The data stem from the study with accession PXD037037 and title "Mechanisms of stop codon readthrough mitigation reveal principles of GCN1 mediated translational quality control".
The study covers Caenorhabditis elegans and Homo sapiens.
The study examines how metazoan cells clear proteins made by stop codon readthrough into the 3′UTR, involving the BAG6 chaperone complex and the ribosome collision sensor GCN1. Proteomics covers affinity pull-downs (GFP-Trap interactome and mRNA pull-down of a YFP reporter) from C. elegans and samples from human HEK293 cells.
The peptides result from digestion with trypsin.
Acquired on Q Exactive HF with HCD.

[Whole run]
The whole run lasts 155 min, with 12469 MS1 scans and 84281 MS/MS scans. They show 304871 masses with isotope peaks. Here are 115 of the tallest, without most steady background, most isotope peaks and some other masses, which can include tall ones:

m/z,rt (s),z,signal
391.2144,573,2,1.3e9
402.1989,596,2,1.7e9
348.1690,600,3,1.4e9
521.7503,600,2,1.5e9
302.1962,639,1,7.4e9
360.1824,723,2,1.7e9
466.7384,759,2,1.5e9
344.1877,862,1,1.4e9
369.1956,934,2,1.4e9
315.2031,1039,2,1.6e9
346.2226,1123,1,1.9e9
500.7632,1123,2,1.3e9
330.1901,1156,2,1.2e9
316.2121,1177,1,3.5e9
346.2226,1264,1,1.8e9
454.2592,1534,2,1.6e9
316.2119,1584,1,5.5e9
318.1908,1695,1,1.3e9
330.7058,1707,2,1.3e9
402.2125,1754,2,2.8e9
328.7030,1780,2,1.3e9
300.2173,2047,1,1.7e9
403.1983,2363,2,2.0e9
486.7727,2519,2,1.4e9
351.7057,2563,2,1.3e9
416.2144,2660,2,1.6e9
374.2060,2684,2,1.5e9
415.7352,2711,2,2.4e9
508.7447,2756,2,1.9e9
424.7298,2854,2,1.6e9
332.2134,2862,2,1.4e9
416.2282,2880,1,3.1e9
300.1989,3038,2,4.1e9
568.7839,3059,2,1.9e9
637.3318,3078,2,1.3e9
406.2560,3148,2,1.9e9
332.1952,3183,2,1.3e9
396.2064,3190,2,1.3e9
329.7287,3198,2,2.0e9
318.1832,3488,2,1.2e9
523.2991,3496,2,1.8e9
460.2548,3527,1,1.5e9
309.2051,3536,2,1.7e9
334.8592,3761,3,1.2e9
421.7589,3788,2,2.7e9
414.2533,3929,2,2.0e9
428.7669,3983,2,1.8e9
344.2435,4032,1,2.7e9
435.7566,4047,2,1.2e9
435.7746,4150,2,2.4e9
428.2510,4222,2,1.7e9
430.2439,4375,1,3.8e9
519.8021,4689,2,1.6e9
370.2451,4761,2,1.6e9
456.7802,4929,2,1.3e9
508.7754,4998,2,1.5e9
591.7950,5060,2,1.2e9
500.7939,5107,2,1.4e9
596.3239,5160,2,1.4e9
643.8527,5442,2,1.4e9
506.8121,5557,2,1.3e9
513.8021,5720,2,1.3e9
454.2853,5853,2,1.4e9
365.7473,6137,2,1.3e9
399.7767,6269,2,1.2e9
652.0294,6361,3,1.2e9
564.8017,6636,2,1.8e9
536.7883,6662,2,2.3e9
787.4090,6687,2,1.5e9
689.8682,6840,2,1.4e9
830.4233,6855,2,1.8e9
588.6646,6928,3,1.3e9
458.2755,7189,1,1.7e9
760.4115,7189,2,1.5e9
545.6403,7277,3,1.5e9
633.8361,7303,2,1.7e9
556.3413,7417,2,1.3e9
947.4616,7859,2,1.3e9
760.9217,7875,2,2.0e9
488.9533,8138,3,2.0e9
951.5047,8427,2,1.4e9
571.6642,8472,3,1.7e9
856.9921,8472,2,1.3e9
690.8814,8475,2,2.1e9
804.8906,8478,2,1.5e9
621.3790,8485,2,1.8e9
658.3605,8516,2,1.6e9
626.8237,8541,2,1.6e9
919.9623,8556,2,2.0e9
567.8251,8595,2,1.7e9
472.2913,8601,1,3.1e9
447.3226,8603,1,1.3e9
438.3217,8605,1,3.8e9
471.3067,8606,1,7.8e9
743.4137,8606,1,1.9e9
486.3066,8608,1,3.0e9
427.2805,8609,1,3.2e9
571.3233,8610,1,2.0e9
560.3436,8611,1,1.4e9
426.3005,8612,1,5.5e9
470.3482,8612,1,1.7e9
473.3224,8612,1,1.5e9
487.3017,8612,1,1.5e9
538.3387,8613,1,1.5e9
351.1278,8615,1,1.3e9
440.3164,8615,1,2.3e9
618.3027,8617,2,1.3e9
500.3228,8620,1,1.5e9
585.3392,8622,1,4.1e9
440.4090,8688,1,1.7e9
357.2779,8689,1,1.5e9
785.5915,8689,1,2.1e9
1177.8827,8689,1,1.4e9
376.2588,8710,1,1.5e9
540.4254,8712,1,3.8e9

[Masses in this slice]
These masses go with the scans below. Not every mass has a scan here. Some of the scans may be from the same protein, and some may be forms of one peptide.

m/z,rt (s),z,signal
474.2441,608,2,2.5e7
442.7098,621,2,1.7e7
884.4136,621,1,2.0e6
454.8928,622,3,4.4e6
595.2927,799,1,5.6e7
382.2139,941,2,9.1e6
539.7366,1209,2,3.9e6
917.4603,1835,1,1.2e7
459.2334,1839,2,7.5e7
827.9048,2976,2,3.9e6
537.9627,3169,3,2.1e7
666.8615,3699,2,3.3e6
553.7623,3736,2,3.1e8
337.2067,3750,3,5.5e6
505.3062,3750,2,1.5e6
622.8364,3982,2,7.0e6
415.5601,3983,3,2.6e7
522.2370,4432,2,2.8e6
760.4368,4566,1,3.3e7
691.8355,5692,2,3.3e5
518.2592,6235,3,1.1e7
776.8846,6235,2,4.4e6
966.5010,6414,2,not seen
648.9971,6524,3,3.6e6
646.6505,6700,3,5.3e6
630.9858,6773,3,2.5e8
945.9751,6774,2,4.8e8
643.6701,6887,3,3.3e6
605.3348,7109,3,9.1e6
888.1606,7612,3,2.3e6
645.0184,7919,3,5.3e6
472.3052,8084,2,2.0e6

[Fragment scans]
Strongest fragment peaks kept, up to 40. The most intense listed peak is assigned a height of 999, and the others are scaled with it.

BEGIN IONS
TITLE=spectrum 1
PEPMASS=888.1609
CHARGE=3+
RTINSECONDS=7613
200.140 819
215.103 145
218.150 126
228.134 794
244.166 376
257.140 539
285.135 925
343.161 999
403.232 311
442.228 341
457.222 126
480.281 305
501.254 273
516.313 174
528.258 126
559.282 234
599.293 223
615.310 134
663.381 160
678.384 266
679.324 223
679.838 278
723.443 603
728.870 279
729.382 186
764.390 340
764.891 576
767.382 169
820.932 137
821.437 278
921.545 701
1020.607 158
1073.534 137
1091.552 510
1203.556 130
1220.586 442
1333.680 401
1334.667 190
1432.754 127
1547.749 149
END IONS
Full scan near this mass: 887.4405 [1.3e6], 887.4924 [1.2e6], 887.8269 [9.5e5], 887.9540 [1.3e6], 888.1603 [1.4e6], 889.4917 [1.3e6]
Peptide candidates:
* HFTAAAPAPHVEQVALVPTPPTLAPK at M+2 (prob. 99%)
Protein: Protein transport protein sec16 (sec-16a.2, H2KZQ8)
Ions assigned: {"y2": 244.166, "a2": 257.140, "b2": 285.135, "b4": 457.222, "int PPTLA": 480.281, "b10^2+": 501.254, "b5": 528.258, "b6": 599.293, "b12^2+": 615.310, "y7": 723.443, "b14^2+": 728.870, "b15^2+": 764.390, "b15^2+ 13C": 764.891, "b8": 767.382, "b16^2+": 820.932, "b16^2+ 13C": 821.437, "y9": 921.545, "y10": 1020.607}

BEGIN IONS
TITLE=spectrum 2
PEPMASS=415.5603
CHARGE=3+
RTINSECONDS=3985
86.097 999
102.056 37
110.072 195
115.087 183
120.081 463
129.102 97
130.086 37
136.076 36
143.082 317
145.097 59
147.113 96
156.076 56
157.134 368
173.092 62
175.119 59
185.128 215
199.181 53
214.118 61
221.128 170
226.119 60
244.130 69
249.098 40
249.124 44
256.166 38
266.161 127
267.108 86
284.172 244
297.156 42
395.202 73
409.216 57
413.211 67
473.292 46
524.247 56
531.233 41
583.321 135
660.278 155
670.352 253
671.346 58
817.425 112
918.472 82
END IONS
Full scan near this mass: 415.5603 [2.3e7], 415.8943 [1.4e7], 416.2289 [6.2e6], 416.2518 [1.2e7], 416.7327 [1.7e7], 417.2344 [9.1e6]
Peptide candidates:
* LAAATFSGIEHK (prob. 99%)
Protein: Probable calcium-binding mitochondrial carrier K02F3.2 (K02F3.2, Q21153)
Ions assigned: {"immonium L/I": 86.097, "immonium E": 102.056, "immonium H": 110.072, "int AA-CO": 115.087, "immonium F": 120.081, "y1-H2O": 129.102, "y1-NH3": 130.086, "int AA": 143.082, "int AT-CO": 145.097, "y1": 147.113, "a2": 157.134, "int AT": 173.092, "b2": 185.128, "int AAA": 214.118, "int TF-CO": 221.128, "int AAT-H2O": 226.119, "int AAT": 244.130, "int EH-H2O": 249.098, "int TF": 249.124, "b3": 256.166, "y2-H2O": 266.161, "int EH": 267.108, "y2": 284.172, "y3-H2O": 395.202, "y7^2+": 409.216, "y3": 413.211, "y5": 583.321, "y6": 670.352, "y7": 817.425, "y8": 918.472}

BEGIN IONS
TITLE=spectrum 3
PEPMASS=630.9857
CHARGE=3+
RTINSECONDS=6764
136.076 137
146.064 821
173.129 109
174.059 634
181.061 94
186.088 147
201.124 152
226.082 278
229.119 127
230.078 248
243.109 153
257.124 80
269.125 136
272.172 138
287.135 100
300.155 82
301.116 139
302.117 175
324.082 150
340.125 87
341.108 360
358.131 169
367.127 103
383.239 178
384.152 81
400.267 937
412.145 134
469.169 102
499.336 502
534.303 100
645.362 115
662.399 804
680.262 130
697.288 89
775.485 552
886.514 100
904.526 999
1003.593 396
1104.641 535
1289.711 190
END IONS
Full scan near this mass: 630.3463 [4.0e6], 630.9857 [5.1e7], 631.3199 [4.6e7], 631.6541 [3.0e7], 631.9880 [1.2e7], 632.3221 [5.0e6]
Peptide candidates:
* [Acetyl]-MQNDAGQTVELYVPRK (prob. 99%)
Protein: Small ribosomal subunit protein eS21 (rps-21, P49197)
Ions assigned: {"immonium Y": 136.076, "a1": 146.064, "int TV-CO": 173.129, "b1": 174.059, "int GQ": 186.088, "int TV": 201.124, "int VE": 229.119, "int ND": 230.078, "int QN": 243.109, "int AGQ": 257.124, "int GQT-H2O": 269.125, "int GQT": 287.135, "int NDA": 301.116, "b2": 302.117, "y3-NH3": 383.239, "y3": 400.267, "y4": 499.336, "y11^2+": 645.362, "y5": 662.399, "y6": 775.485, "y7-H2O": 886.514, "y7": 904.526, "y8": 1003.593, "y9": 1104.641, "y11": 1289.711}

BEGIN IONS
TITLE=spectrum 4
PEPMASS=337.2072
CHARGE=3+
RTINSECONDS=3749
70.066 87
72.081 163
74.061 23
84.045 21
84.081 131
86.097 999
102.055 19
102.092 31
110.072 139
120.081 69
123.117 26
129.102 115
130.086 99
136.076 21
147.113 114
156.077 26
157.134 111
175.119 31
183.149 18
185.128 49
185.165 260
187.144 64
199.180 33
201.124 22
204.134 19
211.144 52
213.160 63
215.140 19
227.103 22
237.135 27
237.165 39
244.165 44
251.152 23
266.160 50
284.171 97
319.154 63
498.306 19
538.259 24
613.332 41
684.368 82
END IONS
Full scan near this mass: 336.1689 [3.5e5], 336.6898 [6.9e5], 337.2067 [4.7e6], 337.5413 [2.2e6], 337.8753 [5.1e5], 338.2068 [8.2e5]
Peptide candidates:
* IVLADTLHK (prob. 99%)
Protein: J domain-containing protein (dnj-25, A0A486WXP9)
Ions assigned: {"immonium V": 72.081, "y1^2+": 74.061, "immonium K-NH3": 84.081, "immonium L/I": 86.097, "immonium H": 110.072, "y1-H2O": 129.102, "y1-NH3": 130.086, "y1": 147.113, "int LA-CO": 157.134, "int LA": 185.128, "a2": 185.165, "int TL-CO": 187.144, "b2": 213.160, "int TL": 215.140, "int LH": 251.152, "y2-H2O": 266.160, "y2": 284.171, "y4": 498.306, "y5": 613.332, "y6": 684.368}

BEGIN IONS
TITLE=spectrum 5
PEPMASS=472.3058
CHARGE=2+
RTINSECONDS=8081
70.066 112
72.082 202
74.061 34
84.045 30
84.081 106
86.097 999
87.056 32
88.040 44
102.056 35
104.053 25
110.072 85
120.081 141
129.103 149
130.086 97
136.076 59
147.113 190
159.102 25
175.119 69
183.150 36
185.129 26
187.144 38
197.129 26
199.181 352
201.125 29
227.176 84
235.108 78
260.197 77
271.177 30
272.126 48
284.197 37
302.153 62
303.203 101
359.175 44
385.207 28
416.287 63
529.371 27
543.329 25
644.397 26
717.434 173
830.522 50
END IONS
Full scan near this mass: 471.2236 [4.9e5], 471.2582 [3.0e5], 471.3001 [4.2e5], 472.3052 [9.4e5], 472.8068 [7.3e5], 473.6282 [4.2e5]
Peptide candidates:
* LLGMILGVK (prob. 99%)
Protein: Translation initiation factor eIF2B subunit delta (eif-2bdelta, G5EFF9)
Ions assigned: {"immonium V": 72.082, "immonium K-NH3": 84.081, "immonium L/I": 86.097, "immonium M": 104.053, "y1-H2O": 129.103, "y1-NH3": 130.086, "y1": 147.113, "a2": 199.181, "b2": 227.176, "b3": 284.197, "int LGM": 302.153, "y3": 303.203, "y4": 416.287, "y5": 529.371, "y7": 717.434, "y8": 830.522}

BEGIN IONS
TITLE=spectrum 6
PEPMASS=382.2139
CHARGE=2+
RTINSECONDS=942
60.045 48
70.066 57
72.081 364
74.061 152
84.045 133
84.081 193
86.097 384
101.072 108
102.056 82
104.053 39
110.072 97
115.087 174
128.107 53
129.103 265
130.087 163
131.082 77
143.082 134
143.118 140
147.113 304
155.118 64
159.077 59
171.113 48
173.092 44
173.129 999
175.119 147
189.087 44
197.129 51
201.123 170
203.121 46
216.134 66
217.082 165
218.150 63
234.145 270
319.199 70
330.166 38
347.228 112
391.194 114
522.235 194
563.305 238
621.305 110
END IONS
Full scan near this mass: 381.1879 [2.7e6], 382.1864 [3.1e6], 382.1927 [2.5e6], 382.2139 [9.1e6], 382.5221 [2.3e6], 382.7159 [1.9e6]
Peptide candidates:
* TVSEISK (prob. 65%)
Protein: Splicing factor 3B subunit 3 (teg-4, O44985), if the peptide is right
Ions assigned: {"immonium S": 60.045, "immonium V": 72.081, "a1": 74.061, "immonium E-H2O": 84.045, "immonium K-NH3": 84.081, "immonium L/I": 86.097, "immonium E": 102.056, "y1-H2O": 129.103, "y1-NH3": 130.087, "y1": 147.113, "a2": 173.129, "int SE-CO": 189.087, "b2": 201.123, "y2-H2O": 216.134, "int SE": 217.082, "y2": 234.145, "int SEI": 330.166, "y3": 347.228, "y5": 563.305}

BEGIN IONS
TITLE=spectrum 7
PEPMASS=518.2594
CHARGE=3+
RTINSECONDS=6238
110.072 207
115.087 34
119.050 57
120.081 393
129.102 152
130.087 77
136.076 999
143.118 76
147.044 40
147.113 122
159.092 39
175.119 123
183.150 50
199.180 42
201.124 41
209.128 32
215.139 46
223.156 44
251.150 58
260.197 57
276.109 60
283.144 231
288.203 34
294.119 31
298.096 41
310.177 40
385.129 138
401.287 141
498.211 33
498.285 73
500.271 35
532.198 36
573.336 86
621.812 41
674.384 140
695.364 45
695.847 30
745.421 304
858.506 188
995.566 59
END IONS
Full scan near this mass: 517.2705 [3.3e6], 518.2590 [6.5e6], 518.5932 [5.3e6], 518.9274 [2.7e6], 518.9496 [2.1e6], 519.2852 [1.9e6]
Peptide candidates:
* YFSC[Carbamidomethyl]HLATGDLLR (prob. 99%)
Protein: Adenylate kinase (let-754, P34346)
Ions assigned: {"immonium H": 110.072, "immonium F": 120.081, "immonium Y": 136.076, "y1": 175.119, "int HL-CO": 223.156, "int HL": 251.150, "a2": 283.144, "y2": 288.203, "int C[Carbamidomethyl]H": 298.096, "int SC[Carbamidomethyl]H": 385.129, "y3": 401.287, "int SC[Carbamidomethyl]HL": 498.211, "y9^2+": 498.285, "int FSC[Carbamidomethyl]H": 532.198, "y5": 573.336, "y11^2+": 621.812, "y6": 674.384, "y7": 745.421, "y8": 858.506, "y9": 995.566}

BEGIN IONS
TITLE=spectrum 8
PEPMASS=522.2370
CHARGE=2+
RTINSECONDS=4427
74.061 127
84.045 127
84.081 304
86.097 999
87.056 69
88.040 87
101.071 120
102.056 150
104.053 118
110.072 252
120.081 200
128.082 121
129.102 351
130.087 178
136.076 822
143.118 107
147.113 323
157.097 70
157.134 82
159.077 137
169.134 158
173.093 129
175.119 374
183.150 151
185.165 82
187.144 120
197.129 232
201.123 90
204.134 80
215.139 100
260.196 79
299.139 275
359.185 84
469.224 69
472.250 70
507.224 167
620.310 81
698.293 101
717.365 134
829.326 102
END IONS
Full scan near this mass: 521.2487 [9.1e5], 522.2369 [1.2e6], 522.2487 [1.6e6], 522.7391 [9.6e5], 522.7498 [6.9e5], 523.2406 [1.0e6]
Peptide candidates:
* LTMNDYMR (prob. 95%)
Protein: Probable calcium-binding mitochondrial carrier K02F3.2 (K02F3.2, Q21153)
Ions assigned: {"immonium T": 74.061, "immonium L/I": 86.097, "immonium N": 87.056, "immonium D": 88.040, "immonium M": 104.053, "immonium Y": 136.076, "y1": 175.119, "a2": 187.144, "b2-H2O": 197.129, "b2": 215.139, "y3": 469.224, "y5": 698.293, "y6": 829.326}

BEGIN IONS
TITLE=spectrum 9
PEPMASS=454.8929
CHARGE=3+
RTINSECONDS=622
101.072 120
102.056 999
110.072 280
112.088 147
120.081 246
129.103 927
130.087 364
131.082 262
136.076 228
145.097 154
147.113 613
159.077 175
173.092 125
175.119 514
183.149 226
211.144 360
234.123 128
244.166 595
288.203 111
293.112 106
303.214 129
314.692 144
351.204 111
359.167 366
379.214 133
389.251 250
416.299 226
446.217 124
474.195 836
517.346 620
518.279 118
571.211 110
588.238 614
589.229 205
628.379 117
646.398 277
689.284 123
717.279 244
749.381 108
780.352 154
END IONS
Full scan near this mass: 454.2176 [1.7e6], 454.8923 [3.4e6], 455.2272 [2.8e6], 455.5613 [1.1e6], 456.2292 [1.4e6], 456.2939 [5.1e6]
Peptide candidates:
* RSDDNEETLRK (prob. 99%)
Protein: Adenylate kinase (let-754, P34346)
Ions assigned: {"immonium E": 102.056, "immonium R-NH3": 112.088, "y1-H2O": 129.103, "y1-NH3": 130.087, "y1": 147.113, "y2": 303.214, "y5-H2O^2+": 314.692, "b3": 359.167, "y6-H2O^2+": 379.214, "y3": 416.299, "b4": 474.195, "y4": 517.346, "b5-NH3": 571.211, "b5": 588.238, "y5-H2O": 628.379, "a6": 689.284, "b6": 717.279}

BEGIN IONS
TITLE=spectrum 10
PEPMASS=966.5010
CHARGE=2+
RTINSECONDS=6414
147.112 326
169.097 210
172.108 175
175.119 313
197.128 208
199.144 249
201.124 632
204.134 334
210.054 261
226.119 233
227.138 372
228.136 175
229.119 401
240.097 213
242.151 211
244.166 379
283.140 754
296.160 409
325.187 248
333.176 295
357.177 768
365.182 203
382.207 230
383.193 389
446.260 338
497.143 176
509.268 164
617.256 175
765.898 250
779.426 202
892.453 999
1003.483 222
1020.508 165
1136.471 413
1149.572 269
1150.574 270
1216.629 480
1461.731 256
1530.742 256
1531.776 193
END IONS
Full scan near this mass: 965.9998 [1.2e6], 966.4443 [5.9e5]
Peptide candidates:
* DLQLGSTPVQPQSAQFSK at M+1 (prob. 90%)
Protein: Protein PAT1 homolog 1 (patr-1, Q20374)
Ions assigned: {"y1": 147.112, "a2": 201.124, "b2": 229.119, "int PVQ": 325.187, "b3": 357.177, "y4": 509.268, "y8": 892.453, "y9-NH3": 1003.483, "y9": 1020.508, "y11": 1216.629, "y14": 1461.731}

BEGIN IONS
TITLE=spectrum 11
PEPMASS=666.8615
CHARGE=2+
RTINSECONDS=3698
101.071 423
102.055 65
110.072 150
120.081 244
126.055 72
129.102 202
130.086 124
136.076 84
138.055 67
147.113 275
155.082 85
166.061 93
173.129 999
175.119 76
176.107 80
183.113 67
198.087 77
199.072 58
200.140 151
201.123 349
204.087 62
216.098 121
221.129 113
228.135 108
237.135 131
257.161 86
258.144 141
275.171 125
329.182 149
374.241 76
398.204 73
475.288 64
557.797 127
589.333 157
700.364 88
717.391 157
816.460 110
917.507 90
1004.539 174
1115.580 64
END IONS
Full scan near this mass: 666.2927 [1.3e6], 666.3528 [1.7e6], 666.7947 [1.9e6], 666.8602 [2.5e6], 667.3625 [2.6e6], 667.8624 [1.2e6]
Peptide candidates:
* SIQSTVQNTVQK (prob. 99%)
Protein: Protein transport protein sec16 (sec-16a.2, H2KZQ8)
Ions assigned: {"immonium Q": 101.071, "y1-H2O": 129.102, "y1-NH3": 130.086, "y1": 147.113, "a2": 173.129, "b2-H2O": 183.113, "int QS-H2O": 198.087, "int VQ-CO": 200.140, "b2": 201.123, "int QS": 216.098, "int VQ": 228.135, "y2-H2O": 257.161, "y2-NH3": 258.144, "y2": 275.171, "b3": 329.182, "y3": 374.241, "b4-H2O": 398.204, "y4": 475.288, "y10-H2O^2+": 557.797, "y5": 589.333, "y6-NH3": 700.364, "y6": 717.391, "y7": 816.460, "y8": 917.507, "y9": 1004.539, "y10-NH3": 1115.580}

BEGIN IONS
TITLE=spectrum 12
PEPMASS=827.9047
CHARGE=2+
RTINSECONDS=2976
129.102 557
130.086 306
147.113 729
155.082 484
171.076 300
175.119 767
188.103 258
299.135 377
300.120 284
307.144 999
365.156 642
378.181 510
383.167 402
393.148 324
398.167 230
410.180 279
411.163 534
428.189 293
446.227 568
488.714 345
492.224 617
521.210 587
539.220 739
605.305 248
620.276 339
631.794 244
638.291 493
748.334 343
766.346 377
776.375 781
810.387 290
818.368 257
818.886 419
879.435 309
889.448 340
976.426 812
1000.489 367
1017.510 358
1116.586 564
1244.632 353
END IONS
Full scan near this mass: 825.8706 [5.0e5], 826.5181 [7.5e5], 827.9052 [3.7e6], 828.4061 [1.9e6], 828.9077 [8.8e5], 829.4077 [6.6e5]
Peptide candidates:
* ESGHQVQIGNINAC[Carbamidomethyl]K (prob. 99%)
Protein: T-complex protein 1 subunit gamma (cct-3, Q9N4J8)
Ions assigned: {"y1-H2O": 129.102, "y1-NH3": 130.086, "y1": 147.113, "y2": 307.144, "y3": 378.181, "a4": 383.167, "b4-H2O": 393.148, "int SGHQ": 410.180, "b4": 411.163, "y4": 492.224, "b5-H2O": 521.210, "b5": 539.220, "y5": 605.305, "b6-H2O": 620.276, "b6": 638.291, "b7-H2O": 748.334, "b7": 766.346, "y7": 776.375, "p-H2O^2+": 818.886, "b8": 879.435, "y8": 889.448, "y9-NH3": 1000.489, "y9": 1017.510, "y10": 1116.586, "y11": 1244.632}

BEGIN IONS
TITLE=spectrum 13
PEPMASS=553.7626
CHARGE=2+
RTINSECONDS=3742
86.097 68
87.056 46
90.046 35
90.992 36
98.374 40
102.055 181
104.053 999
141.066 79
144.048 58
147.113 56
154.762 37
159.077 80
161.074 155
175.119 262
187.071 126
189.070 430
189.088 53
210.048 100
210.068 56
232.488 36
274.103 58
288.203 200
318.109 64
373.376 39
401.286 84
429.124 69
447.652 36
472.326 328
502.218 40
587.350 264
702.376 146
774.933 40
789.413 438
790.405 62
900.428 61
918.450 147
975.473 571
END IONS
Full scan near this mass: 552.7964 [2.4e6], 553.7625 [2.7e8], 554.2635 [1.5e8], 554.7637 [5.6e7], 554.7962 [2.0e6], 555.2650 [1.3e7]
Peptide candidates:
* MGESDDAILR (prob. 99%)
Protein: Small ribosomal subunit protein eS21 (rps-21, P49197)
Ions assigned: {"immonium L/I": 86.097, "immonium E": 102.055, "immonium M": 104.053, "int GE-CO": 159.077, "a2": 161.074, "y1": 175.119, "int GE": 187.071, "b2": 189.070, "int GES": 274.103, "y2": 288.203, "b3": 318.109, "y3": 401.286, "y4": 472.326, "y5": 587.350, "y6": 702.376, "y7": 789.413, "y8": 918.450, "y9": 975.473}

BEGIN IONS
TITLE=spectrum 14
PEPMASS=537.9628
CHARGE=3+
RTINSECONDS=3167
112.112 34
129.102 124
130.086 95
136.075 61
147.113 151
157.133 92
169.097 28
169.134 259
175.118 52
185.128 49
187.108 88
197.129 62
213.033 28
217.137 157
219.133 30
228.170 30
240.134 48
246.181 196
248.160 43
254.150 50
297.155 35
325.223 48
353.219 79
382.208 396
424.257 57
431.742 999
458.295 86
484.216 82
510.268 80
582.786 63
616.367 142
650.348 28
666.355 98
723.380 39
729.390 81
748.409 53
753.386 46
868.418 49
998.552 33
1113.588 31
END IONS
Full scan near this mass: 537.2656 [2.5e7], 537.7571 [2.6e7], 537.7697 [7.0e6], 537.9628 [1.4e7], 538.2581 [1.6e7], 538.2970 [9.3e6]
Peptide candidates:
* LAQK[Carboxymethyl]DGLVPRDDVK (prob. 75%)
Protein: Small ribosomal subunit protein eS21 (rps-21, P49197), if the peptide is right
Ions assigned: {"y1-H2O": 129.102, "y1-NH3": 130.086, "y1": 147.113, "a2": 157.133, "b2": 185.128, "y2-H2O": 228.170, "y2": 246.181, "y11^2+": 650.348, "y6": 729.390, "y10": 1113.588}

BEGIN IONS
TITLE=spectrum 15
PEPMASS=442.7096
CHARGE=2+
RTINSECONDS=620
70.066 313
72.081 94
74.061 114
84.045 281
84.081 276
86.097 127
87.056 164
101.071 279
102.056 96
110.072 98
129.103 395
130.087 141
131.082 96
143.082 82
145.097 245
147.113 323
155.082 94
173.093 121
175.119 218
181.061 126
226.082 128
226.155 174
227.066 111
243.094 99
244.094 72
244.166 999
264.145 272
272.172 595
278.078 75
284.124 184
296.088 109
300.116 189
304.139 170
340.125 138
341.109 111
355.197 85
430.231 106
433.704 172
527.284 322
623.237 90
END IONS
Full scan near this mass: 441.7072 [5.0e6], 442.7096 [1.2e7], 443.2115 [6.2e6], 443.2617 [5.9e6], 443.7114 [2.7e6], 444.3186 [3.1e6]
Peptide candidates:
* QDNPGEPK (prob. 99%)
Protein: Putative cystathionine gamma-lyase 2 (cth-2, P55216)
Ions assigned: {"immonium P": 70.066, "immonium E-H2O": 84.045, "immonium K-NH3": 84.081, "immonium N": 87.056, "a1": 101.071, "immonium E": 102.056, "y1-H2O": 129.103, "y1-NH3": 130.087, "y1": 147.113, "int PG": 155.082, "b2-H2O": 226.082, "y2-H2O": 226.155, "b2-NH3": 227.066, "b2": 244.094, "y2": 244.166, "y5^2+": 264.145, "int PGE": 284.124, "b3-H2O": 340.125, "b3-NH3": 341.109, "y3-H2O": 355.197, "y4": 430.231, "p-H2O^2+": 433.704, "y5": 527.284, "b6-H2O": 623.237}

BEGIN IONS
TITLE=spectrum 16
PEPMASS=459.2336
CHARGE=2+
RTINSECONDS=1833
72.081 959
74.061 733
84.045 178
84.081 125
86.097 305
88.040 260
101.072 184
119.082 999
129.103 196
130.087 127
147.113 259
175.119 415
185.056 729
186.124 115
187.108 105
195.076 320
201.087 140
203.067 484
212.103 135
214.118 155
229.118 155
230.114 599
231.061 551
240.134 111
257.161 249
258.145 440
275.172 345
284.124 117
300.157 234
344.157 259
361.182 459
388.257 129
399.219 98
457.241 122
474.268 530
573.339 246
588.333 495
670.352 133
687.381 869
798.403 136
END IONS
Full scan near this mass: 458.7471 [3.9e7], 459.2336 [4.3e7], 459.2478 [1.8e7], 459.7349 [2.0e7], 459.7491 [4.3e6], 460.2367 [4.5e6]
Peptide candidates:
* DDVEAIQK (prob. 98%)
Protein: Cathepsin B-like cysteine proteinase 6 (cpr-6, P43510)
Ions assigned: {"immonium V": 72.081, "immonium E-H2O": 84.045, "immonium K-NH3": 84.081, "immonium L/I": 86.097, "a1": 88.040, "immonium Q": 101.072, "y1-H2O": 129.103, "y1-NH3": 130.087, "y1": 147.113, "a2": 203.067, "b2": 231.061, "y2-H2O": 257.161, "y2-NH3": 258.145, "y2": 275.172, "int VEA": 300.157, "y3": 388.257, "y5": 588.333}
Probable second peptide in the scan: TQNVLGER (2+, m/z 458.75): y1 175.119, b2 230.114, b3 344.157, y3 361.182, y4 474.268, y5 573.339, y6 687.381

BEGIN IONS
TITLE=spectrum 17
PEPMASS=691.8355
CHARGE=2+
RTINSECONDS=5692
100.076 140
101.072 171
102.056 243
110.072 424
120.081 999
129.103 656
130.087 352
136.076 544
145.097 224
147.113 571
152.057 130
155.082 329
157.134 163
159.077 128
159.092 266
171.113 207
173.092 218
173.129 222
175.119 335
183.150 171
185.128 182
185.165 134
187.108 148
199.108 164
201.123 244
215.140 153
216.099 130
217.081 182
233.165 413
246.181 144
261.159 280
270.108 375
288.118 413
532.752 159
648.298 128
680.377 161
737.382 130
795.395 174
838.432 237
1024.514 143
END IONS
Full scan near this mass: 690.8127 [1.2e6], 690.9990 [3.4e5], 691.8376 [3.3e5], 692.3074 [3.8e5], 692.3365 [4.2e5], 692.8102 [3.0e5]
Peptide candidates:
* ATDAWTNYDVVK (prob. 99%)
Protein: Condensin complex subunit dpy-26 (dpy-26, G5EGE9)
Ions assigned: {"y1-H2O": 129.103, "y1-NH3": 130.087, "immonium Y": 136.076, "a2": 145.097, "y1": 147.113, "b2-H2O": 155.082, "immonium W": 159.092, "b2": 173.092, "y2": 246.181, "b3-H2O": 270.108, "b3": 288.118, "y6": 737.382, "y7": 838.432, "y8": 1024.514}

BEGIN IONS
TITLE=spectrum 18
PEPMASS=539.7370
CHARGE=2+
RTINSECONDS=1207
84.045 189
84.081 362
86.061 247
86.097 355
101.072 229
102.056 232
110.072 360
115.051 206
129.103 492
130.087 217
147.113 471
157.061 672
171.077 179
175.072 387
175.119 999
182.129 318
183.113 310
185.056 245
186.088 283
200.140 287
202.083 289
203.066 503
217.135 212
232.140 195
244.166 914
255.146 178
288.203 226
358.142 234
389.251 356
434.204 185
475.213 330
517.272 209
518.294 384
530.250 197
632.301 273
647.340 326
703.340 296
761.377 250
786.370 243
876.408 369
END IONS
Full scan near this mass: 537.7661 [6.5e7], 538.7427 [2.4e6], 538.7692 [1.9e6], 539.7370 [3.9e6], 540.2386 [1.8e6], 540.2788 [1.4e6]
Peptide candidates:
* SDDNEETLR (prob. 99%)
Protein: Adenylate kinase (let-754, P34346)
Ions assigned: {"immonium E-H2O": 84.045, "immonium L/I": 86.097, "immonium E": 102.056, "a2": 175.072, "y1": 175.119, "b2-H2O": 185.056, "b2": 203.066, "y2": 288.203, "y3": 389.251, "y4": 518.294, "y5": 647.340, "y6": 761.377, "y7": 876.408}

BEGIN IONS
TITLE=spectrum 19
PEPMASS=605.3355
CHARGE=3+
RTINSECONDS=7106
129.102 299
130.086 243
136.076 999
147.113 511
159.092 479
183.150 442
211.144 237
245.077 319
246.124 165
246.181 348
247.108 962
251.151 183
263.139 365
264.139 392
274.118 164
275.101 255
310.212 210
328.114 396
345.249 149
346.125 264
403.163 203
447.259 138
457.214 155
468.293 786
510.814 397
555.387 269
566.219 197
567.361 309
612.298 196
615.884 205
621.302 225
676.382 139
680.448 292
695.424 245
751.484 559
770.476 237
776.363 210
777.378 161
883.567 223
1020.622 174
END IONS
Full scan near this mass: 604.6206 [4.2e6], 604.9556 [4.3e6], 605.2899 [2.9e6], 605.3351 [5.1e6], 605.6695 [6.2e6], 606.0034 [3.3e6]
Peptide candidates:
* QYEYPIHLSQPIVVK (prob. 99%)
Protein: MD-2-related lipid-recognition domain-containing protein (CELE_F42A10.7, Q20312)
Ions assigned: {"y1-H2O": 129.102, "y1-NH3": 130.086, "immonium Y": 136.076, "y1": 147.113, "int PI-CO": 183.150, "int PI": 211.144, "y2": 246.181, "int IH": 251.151, "b2-H2O": 274.118, "b2-NH3": 275.101, "int PIV": 310.212, "y3": 345.249, "b3-H2O": 403.163, "b7-H2O^2+": 457.214, "y9^2+": 510.814, "y5": 555.387, "y10^2+": 567.361, "y11^2+": 615.884, "b10-H2O^2+": 621.302, "int PIHLSQ": 676.382, "y7": 770.476, "b6-H2O": 776.363, "y8": 883.567, "y9": 1020.622}

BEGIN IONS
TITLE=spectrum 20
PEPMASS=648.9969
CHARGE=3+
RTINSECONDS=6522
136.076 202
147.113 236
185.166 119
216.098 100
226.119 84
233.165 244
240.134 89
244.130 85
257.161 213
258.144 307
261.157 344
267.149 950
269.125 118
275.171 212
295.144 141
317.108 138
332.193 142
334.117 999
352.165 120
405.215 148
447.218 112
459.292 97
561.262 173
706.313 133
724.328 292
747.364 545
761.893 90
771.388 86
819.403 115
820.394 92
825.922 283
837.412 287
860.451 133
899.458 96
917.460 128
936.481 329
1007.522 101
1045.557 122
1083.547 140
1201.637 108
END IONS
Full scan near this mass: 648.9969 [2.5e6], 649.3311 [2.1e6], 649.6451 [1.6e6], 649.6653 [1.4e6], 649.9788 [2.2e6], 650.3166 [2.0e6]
Peptide candidates:
* FFGASAYGVKDDVEAIQK (prob. 99%)
Protein: Cathepsin B-like cysteine proteinase 6 (cpr-6, P43510)
Ions assigned: {"immonium Y": 136.076, "y1": 147.113, "int GAS": 216.098, "y2-H2O": 257.161, "y2-NH3": 258.144, "a2": 267.149, "y2": 275.171, "b2": 295.144, "b3": 352.165, "y4": 459.292, "y14^2+": 761.893, "y16^2+": 825.922, "y17^2+": 899.458, "y8": 917.460, "y9": 1045.557, "y11": 1201.637}

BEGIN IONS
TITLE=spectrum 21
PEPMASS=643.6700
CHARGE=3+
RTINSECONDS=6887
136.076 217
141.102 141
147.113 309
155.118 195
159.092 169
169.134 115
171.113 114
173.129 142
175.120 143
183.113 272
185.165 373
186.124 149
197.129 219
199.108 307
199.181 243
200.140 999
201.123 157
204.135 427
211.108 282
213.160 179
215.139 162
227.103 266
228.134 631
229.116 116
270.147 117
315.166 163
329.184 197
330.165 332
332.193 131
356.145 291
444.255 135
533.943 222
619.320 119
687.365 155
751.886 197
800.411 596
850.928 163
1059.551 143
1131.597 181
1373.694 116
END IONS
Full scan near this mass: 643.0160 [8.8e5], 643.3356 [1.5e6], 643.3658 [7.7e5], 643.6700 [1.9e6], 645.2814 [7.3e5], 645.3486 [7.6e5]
Peptide candidates:
* NLTPEEIQIRDWTQGK at M+1 (prob. 99%)
Protein: J domain-containing protein (dnj-25, A0A486WXP9)
Ions assigned: {"y1": 147.113, "immonium W": 159.092, "int TP-CO": 171.113, "y2-H2O": 186.124, "int LT-H2O": 197.129, "int TP": 199.108, "a2": 200.140, "y2": 204.135, "b2-NH3": 211.108, "int LT": 215.139, "int PE": 227.103, "b2": 228.134, "y3-NH3": 315.166, "b3": 329.184, "y3": 332.193, "int PEE": 356.145, "y13^3+": 533.943, "y5": 619.320, "y11^2+": 687.365, "y12^2+": 751.886, "y13^2+": 800.411, "y14^2+": 850.928, "y9": 1131.597}

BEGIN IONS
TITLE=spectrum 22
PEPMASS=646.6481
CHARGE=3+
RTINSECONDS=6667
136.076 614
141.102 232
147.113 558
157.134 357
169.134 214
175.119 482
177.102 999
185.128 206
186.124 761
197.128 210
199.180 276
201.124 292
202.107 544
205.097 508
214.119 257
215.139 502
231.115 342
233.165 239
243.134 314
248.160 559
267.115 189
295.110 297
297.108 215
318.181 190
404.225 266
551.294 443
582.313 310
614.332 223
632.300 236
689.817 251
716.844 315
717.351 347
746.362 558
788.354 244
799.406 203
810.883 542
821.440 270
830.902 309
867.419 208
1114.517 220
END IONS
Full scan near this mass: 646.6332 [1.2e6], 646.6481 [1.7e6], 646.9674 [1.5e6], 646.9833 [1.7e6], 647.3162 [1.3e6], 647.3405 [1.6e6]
Peptide candidates:
* GFLELDQQMRVDEETK (prob. 99%)
Protein: Probable protein phosphatase 2C T23F11.1 (ppm-2, P49596)
Ions assigned: {"y1": 147.113, "a2": 177.102, "b2": 205.097, "y2": 248.160, "b3": 318.181, "y10^2+": 632.300, "y11^2+": 689.817, "b12^2+": 716.844, "b12^2+ 13C": 717.351, "y12^2+": 746.362, "y13^2+": 810.883, "y14^2+": 867.419}

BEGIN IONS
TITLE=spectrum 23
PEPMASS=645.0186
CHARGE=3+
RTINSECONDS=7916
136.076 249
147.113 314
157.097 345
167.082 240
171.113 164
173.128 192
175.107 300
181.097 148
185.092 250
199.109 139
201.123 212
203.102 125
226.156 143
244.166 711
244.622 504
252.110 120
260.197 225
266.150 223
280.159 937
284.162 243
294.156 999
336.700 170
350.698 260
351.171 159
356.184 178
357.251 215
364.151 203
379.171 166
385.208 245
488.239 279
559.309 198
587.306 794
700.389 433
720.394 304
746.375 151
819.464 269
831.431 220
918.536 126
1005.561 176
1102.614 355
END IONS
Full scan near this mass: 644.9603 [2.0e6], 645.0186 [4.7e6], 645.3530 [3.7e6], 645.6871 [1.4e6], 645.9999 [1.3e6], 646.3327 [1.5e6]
Peptide candidates:
* HVHNVIMPSVVTFDLPK (prob. 99%)
Protein: Translation initiation factor eIF2B subunit delta (eif-2bdelta, G5EFF9)
Ions assigned: {"y1": 147.113, "int PS-CO": 157.097, "int PS-H2O": 167.082, "int VT-CO": 173.128, "int PS": 185.092, "int VT": 201.123, "y2-H2O": 226.156, "y2": 244.166, "b4^2+": 244.622, "int HN": 252.110, "int PSV-H2O": 266.150, "int PSV": 284.162, "b5^2+": 294.156, "b6^2+": 350.698, "b3-H2O": 356.184, "y3": 357.251, "int TFD": 364.151, "b4": 488.239, "a5": 559.309, "b5": 587.306, "b6": 700.389, "y6": 720.394, "y7": 819.464, "b7": 831.431, "y8": 918.536, "y9": 1005.561, "y10": 1102.614}

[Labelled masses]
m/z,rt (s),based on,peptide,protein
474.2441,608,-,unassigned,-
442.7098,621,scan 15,QDNPGEPK,cth-2
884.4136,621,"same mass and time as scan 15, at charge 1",QDNPGEPK,cth-2
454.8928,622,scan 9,RSDDNEETLRK,let-754
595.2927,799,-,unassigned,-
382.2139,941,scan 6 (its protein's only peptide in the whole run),TVSEISK (uncertain),"teg-4, if the peptide is right (rests on one peptide)"
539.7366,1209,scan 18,SDDNEETLR,let-754
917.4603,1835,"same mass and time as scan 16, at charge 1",DDVEAIQK,cpr-6
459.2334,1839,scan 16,DDVEAIQK,cpr-6
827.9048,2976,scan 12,ESGHQVQIGNINAC[Carbamidomethyl]K,cct-3
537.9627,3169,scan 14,LAQK[Carboxymethyl]DGLVPRDDVK (uncertain),"rps-21, if the peptide is right"
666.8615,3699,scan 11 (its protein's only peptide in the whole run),SIQSTVQNTVQK,sec-16a.2 (rests on one peptide)
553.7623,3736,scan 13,MGESDDAILR,rps-21
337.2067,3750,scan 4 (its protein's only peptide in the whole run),IVLADTLHK,dnj-25 (rests on one peptide)
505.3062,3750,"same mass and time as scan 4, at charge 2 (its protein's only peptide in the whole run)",IVLADTLHK,dnj-25 (rests on one peptide)
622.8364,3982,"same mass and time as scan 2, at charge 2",LAAATFSGIEHK,K02F3.2
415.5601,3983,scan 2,LAAATFSGIEHK,K02F3.2
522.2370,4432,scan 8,LTMNDYMR,K02F3.2
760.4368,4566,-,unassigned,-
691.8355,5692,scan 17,ATDAWTNYDVVK,dpy-26
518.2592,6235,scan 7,YFSC[Carbamidomethyl]HLATGDLLR,let-754
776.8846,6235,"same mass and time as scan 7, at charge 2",YFSC[Carbamidomethyl]HLATGDLLR,let-754
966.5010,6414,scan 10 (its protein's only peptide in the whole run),DLQLGSTPVQPQSAQFSK at M+1,patr-1 (rests on one peptide)
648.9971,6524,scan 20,FFGASAYGVKDDVEAIQK,cpr-6
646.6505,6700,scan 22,GFLELDQQMRVDEETK,ppm-2
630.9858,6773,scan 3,[Acetyl]-MQNDAGQTVELYVPRK,rps-21
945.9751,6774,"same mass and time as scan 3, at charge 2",[Acetyl]-MQNDAGQTVELYVPRK,rps-21
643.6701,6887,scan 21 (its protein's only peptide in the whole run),NLTPEEIQIRDWTQGK at M+1,dnj-25 (rests on one peptide)
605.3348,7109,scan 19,QYEYPIHLSQPIVVK,MD-2-related lipid-recognition domain-containing protein (Q20312)
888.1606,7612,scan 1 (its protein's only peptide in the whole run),HFTAAAPAPHVEQVALVPTPPTLAPK at M+2,sec-16a.2 (rests on one peptide)
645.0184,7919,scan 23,HVHNVIMPSVVTFDLPK,eif-2bdelta
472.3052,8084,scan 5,LLGMILGVK,eif-2bdelta

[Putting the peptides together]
- Scans 1 and 11: 2 peptides of Protein transport protein sec16 (sec-16a.2, H2KZQ8). These scans cover residues 227-252 and 1494-1505 of its 1632 residues.
- Scans 2 and 8: 2 peptides of Probable calcium-binding mitochondrial carrier K02F3.2 (K02F3.2, Q21153). These scans cover residues 459-466 and 693-704 of its 716 residues.
- Scans 3 and 13: 2 peptides of Small ribosomal subunit protein eS21 (rps-21, P49197). These scans cover residues 1-16 and 63-72 of its 88 residues. Scan 14 may belong here too.
- Scans 4 and 21: 2 peptides of J domain-containing protein (dnj-25, A0A486WXP9). These scans cover residues 75-83 and 689-704 of its 786 residues.
- Scans 5 and 23: 2 peptides of Translation initiation factor eIF2B subunit delta (eif-2bdelta, G5EFF9). These scans cover residues 30-38 and 175-191 of its 529 residues.
- Scans 7, 9 and 18: 3 peptides of Adenylate kinase (let-754, P34346). These scans cover residues 50-62 and 186-196 of its 251 residues.
- Scans 16 and 20: 2 peptides of Cathepsin B-like cysteine proteinase 6 (cpr-6, P43510). These scans cover residues 251-268 of its 379 residues.